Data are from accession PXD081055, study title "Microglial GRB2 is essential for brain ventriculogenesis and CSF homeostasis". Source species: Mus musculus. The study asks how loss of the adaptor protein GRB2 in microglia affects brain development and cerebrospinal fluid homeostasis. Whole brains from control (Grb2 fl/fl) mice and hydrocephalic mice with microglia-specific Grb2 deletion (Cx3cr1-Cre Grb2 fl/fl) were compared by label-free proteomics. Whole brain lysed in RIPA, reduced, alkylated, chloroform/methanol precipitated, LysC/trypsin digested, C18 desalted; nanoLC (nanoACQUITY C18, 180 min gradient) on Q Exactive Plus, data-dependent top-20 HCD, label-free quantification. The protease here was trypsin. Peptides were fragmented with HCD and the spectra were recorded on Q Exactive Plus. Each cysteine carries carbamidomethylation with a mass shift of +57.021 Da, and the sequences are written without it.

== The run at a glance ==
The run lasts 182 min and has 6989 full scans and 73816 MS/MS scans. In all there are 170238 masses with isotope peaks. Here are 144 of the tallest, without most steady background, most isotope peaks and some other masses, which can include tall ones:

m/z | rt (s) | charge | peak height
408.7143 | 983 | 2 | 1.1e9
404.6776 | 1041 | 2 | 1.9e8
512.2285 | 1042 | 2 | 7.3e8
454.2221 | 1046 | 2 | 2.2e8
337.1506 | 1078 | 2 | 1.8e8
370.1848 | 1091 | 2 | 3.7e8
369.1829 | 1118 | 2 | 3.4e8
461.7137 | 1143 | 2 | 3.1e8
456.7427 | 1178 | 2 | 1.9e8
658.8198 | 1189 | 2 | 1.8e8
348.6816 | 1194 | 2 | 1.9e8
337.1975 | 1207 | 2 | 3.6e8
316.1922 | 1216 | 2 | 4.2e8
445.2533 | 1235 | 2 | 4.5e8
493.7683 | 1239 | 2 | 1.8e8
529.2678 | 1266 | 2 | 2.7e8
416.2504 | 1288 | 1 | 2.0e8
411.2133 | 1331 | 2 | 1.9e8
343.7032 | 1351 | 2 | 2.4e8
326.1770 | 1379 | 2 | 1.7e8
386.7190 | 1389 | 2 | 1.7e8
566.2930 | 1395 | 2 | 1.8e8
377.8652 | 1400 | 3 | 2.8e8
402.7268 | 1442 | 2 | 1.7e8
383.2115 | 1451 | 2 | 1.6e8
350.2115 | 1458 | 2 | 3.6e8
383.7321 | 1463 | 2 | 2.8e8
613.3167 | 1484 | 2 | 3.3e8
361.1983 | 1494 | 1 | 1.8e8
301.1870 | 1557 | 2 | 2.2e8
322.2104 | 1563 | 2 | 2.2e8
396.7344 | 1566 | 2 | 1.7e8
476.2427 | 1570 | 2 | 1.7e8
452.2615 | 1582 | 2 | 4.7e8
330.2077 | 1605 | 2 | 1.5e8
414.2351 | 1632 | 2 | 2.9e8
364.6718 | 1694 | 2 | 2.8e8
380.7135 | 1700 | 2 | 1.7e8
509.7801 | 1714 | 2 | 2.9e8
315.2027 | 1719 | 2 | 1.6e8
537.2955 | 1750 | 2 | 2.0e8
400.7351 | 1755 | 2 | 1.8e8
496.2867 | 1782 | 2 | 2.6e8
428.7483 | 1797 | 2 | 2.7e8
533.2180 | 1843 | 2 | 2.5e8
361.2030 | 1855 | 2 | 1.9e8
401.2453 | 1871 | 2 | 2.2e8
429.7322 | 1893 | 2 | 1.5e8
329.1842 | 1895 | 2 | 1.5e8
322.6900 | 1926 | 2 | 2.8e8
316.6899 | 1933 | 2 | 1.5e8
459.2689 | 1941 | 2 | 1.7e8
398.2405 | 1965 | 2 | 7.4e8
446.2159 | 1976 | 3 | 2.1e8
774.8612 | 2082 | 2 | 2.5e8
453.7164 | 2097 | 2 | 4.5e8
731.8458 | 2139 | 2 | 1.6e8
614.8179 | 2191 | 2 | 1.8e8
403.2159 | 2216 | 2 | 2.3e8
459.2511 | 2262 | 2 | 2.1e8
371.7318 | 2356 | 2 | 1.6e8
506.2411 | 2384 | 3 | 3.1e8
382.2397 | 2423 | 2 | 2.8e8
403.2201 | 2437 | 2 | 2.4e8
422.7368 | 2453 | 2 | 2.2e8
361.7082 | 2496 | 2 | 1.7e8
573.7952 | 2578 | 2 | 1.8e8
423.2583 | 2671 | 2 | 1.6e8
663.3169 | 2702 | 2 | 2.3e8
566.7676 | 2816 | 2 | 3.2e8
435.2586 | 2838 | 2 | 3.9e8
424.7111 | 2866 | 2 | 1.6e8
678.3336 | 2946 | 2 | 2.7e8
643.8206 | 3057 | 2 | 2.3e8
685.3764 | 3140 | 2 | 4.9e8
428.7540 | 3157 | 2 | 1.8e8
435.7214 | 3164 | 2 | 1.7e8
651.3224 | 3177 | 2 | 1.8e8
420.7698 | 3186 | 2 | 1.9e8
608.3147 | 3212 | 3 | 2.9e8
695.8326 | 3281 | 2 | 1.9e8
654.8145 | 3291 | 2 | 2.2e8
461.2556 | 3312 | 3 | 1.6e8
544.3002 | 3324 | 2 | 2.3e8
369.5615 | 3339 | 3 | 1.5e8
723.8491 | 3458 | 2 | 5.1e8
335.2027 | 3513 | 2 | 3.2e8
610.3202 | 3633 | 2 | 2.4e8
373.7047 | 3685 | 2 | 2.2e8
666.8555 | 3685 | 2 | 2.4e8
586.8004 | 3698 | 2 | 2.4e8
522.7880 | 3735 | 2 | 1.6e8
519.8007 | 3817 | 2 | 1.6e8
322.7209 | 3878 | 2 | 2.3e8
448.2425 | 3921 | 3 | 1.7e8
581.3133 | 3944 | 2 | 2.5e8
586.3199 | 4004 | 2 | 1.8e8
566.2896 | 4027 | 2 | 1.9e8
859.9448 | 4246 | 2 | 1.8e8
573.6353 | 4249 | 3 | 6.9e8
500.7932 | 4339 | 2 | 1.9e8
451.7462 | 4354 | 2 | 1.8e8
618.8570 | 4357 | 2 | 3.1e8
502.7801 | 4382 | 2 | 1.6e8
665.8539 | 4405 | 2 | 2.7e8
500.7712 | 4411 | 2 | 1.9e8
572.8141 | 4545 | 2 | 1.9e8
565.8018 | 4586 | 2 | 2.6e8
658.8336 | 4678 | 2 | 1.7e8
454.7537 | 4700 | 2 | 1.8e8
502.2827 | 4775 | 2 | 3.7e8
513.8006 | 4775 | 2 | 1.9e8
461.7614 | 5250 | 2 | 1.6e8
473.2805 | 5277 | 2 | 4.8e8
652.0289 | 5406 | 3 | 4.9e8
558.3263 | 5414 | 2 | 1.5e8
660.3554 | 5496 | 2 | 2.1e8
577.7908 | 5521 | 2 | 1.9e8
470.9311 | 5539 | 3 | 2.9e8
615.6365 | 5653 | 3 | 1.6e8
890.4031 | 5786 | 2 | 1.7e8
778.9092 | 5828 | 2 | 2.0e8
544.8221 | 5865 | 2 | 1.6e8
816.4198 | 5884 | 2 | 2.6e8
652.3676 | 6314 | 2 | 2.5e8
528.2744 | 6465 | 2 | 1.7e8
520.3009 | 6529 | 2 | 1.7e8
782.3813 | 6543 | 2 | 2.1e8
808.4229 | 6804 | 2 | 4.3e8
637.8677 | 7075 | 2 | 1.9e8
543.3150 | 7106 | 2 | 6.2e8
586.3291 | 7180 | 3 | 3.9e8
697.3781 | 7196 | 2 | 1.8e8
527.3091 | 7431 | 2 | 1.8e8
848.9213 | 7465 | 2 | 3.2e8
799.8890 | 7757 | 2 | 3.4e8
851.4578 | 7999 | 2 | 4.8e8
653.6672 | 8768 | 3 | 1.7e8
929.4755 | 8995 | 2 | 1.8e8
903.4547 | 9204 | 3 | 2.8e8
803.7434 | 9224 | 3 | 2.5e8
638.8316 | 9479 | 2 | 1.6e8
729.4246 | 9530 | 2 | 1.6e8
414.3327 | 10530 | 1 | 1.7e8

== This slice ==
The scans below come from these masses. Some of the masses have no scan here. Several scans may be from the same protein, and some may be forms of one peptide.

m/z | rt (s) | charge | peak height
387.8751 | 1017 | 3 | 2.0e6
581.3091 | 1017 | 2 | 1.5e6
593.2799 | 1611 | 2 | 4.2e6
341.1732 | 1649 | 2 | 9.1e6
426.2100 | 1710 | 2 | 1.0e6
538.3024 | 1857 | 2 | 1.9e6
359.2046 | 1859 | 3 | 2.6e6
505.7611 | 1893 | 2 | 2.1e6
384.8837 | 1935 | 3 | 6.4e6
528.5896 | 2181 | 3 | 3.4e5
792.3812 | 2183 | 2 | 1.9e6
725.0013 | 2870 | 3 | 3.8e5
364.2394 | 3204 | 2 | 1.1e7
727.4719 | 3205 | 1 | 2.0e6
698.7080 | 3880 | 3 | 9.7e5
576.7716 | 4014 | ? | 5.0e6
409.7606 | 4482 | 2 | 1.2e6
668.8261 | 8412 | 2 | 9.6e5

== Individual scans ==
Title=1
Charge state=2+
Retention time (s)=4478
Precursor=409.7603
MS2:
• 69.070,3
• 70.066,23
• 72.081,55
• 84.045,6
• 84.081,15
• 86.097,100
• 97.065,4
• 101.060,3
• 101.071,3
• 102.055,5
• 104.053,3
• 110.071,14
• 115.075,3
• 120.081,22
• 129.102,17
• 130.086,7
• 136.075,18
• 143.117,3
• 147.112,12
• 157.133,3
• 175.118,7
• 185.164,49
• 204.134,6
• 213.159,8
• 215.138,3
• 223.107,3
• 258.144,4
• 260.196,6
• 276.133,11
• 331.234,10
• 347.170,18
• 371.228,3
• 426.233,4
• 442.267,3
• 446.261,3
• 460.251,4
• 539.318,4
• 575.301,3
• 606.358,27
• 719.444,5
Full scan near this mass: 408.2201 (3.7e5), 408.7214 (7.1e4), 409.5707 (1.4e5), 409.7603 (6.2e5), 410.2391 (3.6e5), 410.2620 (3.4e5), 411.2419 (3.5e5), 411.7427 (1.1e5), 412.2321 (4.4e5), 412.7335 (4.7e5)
First choice: VIFQALK
Assignment confidence: 0.99
Close rivals: none
From: 1-phosphatidylinositol 4,5-bisphosphate phosphodiesterase (Plcb4, Q91UZ1)
Ions assigned:
72.081 → imm(V)
84.045 → imm(Q-NH3)
84.081 → imm(K-NH3)
86.097 → imm(L/I)
101.071 → imm(Q)
120.081 → imm(F)
129.102 → y1-H2O
130.086 → y1-NH3
147.112 → y1
185.164 → a2
213.159 → b2
260.196 → y2
276.133 → FQ internal
331.234 → y3
347.170 → FQA internal
442.267 → y4-NH3
460.251 → IFQA internal
606.358 → y5
719.444 → y6
Further peaks fit a co-eluting peptide: KEPALLELEGK [z=3] - y2 204.134, b2 258.144, b4 426.233, y4 446.261, b5 539.318, y5 575.301

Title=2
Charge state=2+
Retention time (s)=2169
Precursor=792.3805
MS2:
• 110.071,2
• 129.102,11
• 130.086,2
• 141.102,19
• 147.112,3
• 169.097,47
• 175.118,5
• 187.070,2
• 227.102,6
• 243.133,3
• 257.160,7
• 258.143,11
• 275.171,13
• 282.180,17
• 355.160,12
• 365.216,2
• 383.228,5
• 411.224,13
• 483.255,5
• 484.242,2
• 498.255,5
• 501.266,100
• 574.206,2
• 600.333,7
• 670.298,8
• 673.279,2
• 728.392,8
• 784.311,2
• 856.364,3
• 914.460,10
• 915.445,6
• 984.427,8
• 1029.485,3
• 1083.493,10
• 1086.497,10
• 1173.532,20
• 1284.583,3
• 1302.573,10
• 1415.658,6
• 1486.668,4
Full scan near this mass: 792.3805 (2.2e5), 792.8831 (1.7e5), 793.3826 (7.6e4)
First choice: PALESGDGEQVPEQK
Assignment confidence: 0.99
Close rivals: none
From: Ubiquitin carboxyl-terminal hydrolase 5 (Usp5, P56399)
Ions assigned:
129.102 → y1-H2O
130.086 → y1-NH3
141.102 → a2
147.112 → y1
169.097 → b2
187.070 → GE internal
227.102 → PE internal
243.133 → LE internal
257.160 → y2-H2O
258.143 → y2-NH3
275.171 → y2
282.180 → b3
355.160 → PEQ internal
383.228 → a4
411.224 → b4
483.255 → y4-H2O
484.242 → y4-NH3
498.255 → b5
501.266 → y4
600.333 → y5
670.298 → b7
728.392 → y6
856.364 → b9
914.460 → y8
984.427 → b10
1029.485 → y9
1083.493 → b11
1086.497 → y10
1173.532 → y11
1302.573 → y12
1415.658 → y13

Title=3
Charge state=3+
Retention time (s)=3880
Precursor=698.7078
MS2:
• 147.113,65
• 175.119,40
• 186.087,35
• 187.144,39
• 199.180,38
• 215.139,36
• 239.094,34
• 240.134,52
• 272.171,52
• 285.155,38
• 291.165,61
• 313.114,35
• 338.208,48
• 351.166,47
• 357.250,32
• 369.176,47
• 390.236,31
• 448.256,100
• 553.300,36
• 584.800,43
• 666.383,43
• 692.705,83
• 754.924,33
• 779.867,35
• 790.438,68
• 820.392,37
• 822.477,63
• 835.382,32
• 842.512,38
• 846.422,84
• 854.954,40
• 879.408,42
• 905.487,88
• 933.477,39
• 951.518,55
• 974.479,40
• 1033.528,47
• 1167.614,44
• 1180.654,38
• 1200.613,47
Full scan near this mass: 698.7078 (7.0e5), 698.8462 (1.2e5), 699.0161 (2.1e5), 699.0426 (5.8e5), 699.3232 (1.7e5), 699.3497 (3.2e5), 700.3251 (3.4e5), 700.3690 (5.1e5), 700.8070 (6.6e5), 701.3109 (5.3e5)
First choice: QGVTEAAEKTKEGVLYVGSK
Assignment confidence: 0.99
Close rivals: none
From: Beta-synuclein (Sncb, Q91ZZ3)
Ions assigned:
147.113 → y1
186.087 → b2
285.155 → b3
291.165 → y3
369.176 → b4-NH3
390.236 → y4
553.300 → y5
666.383 → y6
692.705 → p-H2O 3+
754.924 → y14 2+
790.438 → y15 2+
822.477 → y8
854.954 → y16 2+
905.487 → y17 2+
951.518 → y9
1180.654 → y11

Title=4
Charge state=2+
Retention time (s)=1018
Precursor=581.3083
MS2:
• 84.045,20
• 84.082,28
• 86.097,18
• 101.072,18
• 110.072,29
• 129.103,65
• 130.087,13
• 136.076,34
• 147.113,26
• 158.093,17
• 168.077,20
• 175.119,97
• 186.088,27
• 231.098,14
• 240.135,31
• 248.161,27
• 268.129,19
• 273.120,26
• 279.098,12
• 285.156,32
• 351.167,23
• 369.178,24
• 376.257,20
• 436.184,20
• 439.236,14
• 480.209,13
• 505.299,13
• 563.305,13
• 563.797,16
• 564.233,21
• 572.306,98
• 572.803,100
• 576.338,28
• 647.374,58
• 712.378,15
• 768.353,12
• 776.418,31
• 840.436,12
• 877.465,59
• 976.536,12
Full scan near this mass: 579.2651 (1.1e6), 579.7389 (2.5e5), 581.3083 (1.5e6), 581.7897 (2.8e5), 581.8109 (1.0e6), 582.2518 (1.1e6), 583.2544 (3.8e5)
Against scan 3, this peptide measures about 932.50 Da lighter. The peaks in common include scan 3's b2, b3 and y1. Shifted by that mass, divided by the ion's charge: that scan's y11 to 248.161 (y2 here), y17 2+ to 439.236 (y8 2+ here).
First choice: QGVTEAAEKTK
Assignment confidence: 0.99
Close rivals: none
From: Beta-synuclein (Sncb, Q91ZZ3) (or a close relative)
Ions assigned:
84.045 → imm(E-H2O)
84.082 → imm(K-NH3)
101.072 → a1
129.103 → y1-H2O
130.087 → y1-NH3
147.113 → y1
158.093 → a2
168.077 → b2-H2O
186.088 → b2
231.098 → TE internal
248.161 → y2
268.129 → b3-NH3
285.156 → b3
369.178 → b4-NH3
376.257 → y3
439.236 → y8 2+
505.299 → y4
572.306 → p-H2O 2+
572.803 → p-NH3 2+
576.338 → y5
647.374 → y6
768.353 → b8-H2O
776.418 → y7
877.465 → y8
976.536 → y9

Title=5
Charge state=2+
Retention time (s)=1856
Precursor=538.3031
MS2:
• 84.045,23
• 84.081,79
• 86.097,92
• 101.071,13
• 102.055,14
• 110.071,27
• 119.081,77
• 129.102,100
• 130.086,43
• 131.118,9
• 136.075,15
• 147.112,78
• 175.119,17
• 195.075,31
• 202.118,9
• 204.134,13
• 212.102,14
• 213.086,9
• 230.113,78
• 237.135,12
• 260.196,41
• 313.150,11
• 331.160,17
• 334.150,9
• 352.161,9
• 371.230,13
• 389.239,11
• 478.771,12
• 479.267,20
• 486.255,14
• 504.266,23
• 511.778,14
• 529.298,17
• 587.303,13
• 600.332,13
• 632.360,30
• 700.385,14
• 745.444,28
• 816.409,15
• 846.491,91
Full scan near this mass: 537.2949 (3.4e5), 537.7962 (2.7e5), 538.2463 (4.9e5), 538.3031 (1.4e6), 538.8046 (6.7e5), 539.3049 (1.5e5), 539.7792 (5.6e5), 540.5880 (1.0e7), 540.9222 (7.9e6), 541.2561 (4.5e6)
First choice: TQTLKDELK
Assignment confidence: 0.99
Close rivals: none
From: Prostaglandin-H2 D-isomerase (Ptgds, O09114)
Ions assigned:
84.045 → imm(E-H2O)
84.081 → imm(K-NH3)
86.097 → imm(L/I)
101.071 → imm(Q)
102.055 → imm(E)
129.102 → y1-H2O
130.086 → y1-NH3
147.112 → y1
202.118 → a2
212.102 → b2-H2O
213.086 → b2-NH3
230.113 → b2
260.196 → y2
313.150 → b3-H2O
331.160 → b3
371.230 → y3-H2O
389.239 → y3
478.771 → y8-H2O 2+
479.267 → y8-NH3 2+
486.255 → y4-H2O
504.266 → y4
529.298 → p-H2O 2+
632.360 → y5
745.444 → y6
816.409 → b7
846.491 → y7

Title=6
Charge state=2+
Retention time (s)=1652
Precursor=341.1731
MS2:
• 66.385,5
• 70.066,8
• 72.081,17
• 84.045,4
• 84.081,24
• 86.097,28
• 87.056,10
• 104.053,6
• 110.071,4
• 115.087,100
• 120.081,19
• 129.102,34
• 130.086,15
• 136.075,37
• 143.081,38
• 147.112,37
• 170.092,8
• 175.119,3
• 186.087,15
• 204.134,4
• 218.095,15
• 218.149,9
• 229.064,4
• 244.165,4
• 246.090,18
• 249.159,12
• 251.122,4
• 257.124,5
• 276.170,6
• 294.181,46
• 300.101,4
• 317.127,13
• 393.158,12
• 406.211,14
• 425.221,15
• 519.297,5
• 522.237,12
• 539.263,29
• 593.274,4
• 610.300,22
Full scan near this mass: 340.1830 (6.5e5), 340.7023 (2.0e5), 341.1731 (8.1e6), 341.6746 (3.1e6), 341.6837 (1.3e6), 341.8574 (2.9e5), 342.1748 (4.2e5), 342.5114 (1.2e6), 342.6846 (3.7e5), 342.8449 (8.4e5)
First choice: unknown

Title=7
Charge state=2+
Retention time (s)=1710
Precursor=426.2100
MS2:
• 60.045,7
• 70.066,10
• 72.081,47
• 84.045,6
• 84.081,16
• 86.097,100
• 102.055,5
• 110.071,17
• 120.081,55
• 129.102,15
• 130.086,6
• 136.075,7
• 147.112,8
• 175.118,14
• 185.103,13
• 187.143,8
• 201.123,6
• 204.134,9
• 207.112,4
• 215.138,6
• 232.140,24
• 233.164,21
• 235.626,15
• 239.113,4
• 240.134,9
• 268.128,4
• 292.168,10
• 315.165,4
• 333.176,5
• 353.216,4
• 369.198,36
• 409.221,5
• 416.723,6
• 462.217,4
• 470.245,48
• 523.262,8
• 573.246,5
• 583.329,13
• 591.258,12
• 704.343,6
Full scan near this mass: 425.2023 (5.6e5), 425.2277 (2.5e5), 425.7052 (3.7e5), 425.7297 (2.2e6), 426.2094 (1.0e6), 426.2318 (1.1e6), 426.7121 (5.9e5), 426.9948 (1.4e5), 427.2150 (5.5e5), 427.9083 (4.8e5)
First choice: FLEEEGK
Assignment confidence: 0.99
Close rivals: none
From: Threonine synthase-like 1 (Thnsl1, Q8BH55)
Ions assigned:
84.045 → imm(E-H2O)
84.081 → imm(K-NH3)
86.097 → imm(L/I)
102.055 → imm(E)
120.081 → imm(F)
129.102 → y1-H2O
130.086 → y1-NH3
147.112 → y1
204.134 → y2
233.164 → a2
315.165 → y3-H2O
333.176 → y3
462.217 → y4
573.246 → y5-H2O
591.258 → y5
704.343 → y6

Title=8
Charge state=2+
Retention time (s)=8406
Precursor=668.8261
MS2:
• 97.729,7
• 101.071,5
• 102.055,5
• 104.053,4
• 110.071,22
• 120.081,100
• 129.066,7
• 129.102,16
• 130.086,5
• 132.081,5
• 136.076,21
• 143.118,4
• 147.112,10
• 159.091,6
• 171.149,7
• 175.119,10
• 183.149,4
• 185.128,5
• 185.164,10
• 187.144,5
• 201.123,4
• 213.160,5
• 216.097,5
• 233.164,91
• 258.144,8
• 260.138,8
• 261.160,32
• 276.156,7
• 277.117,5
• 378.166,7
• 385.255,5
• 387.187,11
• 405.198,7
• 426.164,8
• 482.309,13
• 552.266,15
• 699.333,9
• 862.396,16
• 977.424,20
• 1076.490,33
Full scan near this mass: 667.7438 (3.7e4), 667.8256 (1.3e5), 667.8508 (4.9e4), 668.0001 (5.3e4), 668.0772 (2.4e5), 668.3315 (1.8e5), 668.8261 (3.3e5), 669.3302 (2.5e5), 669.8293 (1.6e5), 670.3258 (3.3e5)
First choice: FIVDYFFEEK
Assignment confidence: 0.99
Close rivals: none
From: Copine-5 (Cpne5, Q8JZW4)
Ions assigned:
102.055 → imm(E)
120.081 → imm(F)
129.102 → y1-H2O
130.086 → y1-NH3
136.076 → imm(Y)
147.112 → y1
185.164 → IV-CO internal
213.160 → IV internal
233.164 → a2
258.144 → y2-H2O
261.160 → b2
276.156 → y2
277.117 → FE internal
378.166 → VDY internal
387.187 → y3-H2O
405.198 → y3
426.164 → DYF internal
552.266 → y4
699.333 → y5
862.396 → y6
977.424 → y7
1076.490 → y8

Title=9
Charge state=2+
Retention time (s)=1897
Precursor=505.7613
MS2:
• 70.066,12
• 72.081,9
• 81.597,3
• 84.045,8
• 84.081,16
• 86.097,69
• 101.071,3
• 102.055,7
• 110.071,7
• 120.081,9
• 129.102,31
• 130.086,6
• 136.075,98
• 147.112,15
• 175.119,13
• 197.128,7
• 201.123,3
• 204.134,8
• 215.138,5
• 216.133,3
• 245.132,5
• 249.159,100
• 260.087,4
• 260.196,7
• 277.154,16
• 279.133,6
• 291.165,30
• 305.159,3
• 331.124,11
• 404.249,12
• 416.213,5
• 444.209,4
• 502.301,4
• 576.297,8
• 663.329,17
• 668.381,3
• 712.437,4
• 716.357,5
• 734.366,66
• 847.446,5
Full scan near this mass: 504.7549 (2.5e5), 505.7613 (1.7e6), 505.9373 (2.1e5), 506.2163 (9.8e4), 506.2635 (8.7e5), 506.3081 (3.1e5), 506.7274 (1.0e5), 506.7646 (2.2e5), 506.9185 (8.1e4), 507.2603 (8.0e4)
First choice: YIASGDISGK
Assignment confidence: 0.99
Close rivals: none
From: WD repeat-containing protein 1 (Wdr1, O88342)
Ions assigned:
84.081 → imm(K-NH3)
86.097 → imm(L/I)
129.102 → y1-H2O
130.086 → y1-NH3
136.075 → imm(Y)
147.112 → y1
201.123 → IS internal
204.134 → y2
249.159 → a2
260.087 → SGD internal
277.154 → b2
291.165 → y3
331.124 → ASGD internal
404.249 → y4
576.297 → y6
663.329 → y7
716.357 → y8-H2O
734.366 → y8
847.446 → y9

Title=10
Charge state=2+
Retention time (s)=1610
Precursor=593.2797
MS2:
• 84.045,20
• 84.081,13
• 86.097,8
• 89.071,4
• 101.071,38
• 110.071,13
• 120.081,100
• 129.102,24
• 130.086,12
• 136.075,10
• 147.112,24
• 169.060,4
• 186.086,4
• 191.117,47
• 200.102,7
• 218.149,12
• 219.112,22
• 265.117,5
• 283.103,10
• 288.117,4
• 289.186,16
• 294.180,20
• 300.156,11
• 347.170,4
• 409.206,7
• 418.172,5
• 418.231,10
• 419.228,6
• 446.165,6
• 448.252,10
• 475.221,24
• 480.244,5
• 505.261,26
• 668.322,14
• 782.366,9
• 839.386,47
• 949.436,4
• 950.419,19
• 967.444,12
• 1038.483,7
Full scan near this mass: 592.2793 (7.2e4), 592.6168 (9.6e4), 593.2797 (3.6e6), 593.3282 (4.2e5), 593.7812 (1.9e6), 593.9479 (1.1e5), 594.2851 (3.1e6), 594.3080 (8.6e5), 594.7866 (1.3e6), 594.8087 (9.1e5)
First choice: unknown

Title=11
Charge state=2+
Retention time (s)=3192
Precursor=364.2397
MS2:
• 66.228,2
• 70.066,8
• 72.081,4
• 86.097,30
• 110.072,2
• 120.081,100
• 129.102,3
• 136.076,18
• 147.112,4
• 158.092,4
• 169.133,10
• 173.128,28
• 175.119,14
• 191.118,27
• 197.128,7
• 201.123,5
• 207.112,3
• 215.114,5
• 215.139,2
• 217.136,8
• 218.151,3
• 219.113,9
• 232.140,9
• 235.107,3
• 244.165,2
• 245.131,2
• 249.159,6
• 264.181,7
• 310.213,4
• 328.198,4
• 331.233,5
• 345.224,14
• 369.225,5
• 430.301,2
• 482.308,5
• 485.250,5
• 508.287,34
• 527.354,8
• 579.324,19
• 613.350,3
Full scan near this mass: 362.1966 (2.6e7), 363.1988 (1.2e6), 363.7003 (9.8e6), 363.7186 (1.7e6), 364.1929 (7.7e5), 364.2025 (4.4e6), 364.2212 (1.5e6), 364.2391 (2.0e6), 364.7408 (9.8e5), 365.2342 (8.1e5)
First choice: SIPVLAK
Assignment confidence: 0.98
Close rivals: none
From: Ubiquitin-conjugating enzyme E2 variant 2 (Ube2v2, Q9D2M8)
Ions assigned:
70.066 → imm(P)
72.081 → imm(V)
86.097 → imm(L/I)
129.102 → y1-H2O
147.112 → y1
173.128 → a2
201.123 → b2
218.151 → y2
264.181 → y5 2+
310.213 → IPV internal
331.233 → y3
430.301 → y4
527.354 → y5

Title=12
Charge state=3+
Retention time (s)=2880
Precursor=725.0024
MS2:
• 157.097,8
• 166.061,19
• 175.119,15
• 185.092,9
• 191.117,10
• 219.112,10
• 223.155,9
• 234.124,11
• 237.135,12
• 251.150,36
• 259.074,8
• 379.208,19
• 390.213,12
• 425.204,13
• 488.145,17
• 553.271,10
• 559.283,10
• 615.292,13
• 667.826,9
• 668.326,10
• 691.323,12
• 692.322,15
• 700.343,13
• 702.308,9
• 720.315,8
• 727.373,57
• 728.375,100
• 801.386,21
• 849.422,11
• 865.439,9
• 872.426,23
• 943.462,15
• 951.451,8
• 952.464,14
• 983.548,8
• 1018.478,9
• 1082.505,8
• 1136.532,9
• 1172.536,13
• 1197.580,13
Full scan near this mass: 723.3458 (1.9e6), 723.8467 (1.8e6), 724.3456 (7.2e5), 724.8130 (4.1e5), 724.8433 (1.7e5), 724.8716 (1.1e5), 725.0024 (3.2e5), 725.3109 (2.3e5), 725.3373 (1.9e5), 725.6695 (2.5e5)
First choice: SPSANENSLHAESPGFSQASR
Assignment confidence: 0.90
Close rivals: none
From: F-BAR and double SH3 domains protein 2 (Fchsd2, Q3USJ8)
Ions assigned:
157.097 → a2
175.119 → y1
185.092 → b2
702.308 → b14-H2O 2+
849.422 → y8
1136.532 → y11
Further peaks fit a co-eluting peptide: EM[+15.9949]NDAATFYTNR [z=2] - y3 390.213, y4 553.271, y5 700.343, y6 801.386, y7 872.426, y8 943.462, y10 1172.536

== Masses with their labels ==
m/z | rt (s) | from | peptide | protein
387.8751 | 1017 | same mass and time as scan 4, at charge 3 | QGVTEAAEKTK | Sncb (or a close relative)
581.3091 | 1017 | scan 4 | QGVTEAAEKTK | Sncb (or a close relative)
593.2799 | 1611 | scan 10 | unknown | -
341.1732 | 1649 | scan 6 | unknown | -
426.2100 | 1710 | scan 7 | FLEEEGK | Thnsl1
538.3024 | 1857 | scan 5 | TQTLKDELK | Ptgds
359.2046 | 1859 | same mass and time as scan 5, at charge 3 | TQTLKDELK | Ptgds
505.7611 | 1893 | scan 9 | YIASGDISGK | Wdr1
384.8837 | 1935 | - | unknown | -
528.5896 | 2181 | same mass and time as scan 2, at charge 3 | PALESGDGEQVPEQK | Usp5
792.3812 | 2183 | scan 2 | PALESGDGEQVPEQK | Usp5
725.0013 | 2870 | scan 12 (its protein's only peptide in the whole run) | SPSANENSLHAESPGFSQASR | Fchsd2 (rests on one peptide)
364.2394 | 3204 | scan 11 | SIPVLAK | Ube2v2
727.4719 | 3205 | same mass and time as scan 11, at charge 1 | SIPVLAK | Ube2v2
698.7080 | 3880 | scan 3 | QGVTEAAEKTKEGVLYVGSK | Sncb
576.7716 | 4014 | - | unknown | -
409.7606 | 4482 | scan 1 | VIFQALK | Plcb4
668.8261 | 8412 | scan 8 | FIVDYFFEEK | Cpne5

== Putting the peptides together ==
- Scans 3 and 4: 2 peptides of Beta-synuclein (Sncb, Q91ZZ3). These scans cover residues 24-43 of its 133 residues. 1 of the peptides could also come from a close relative.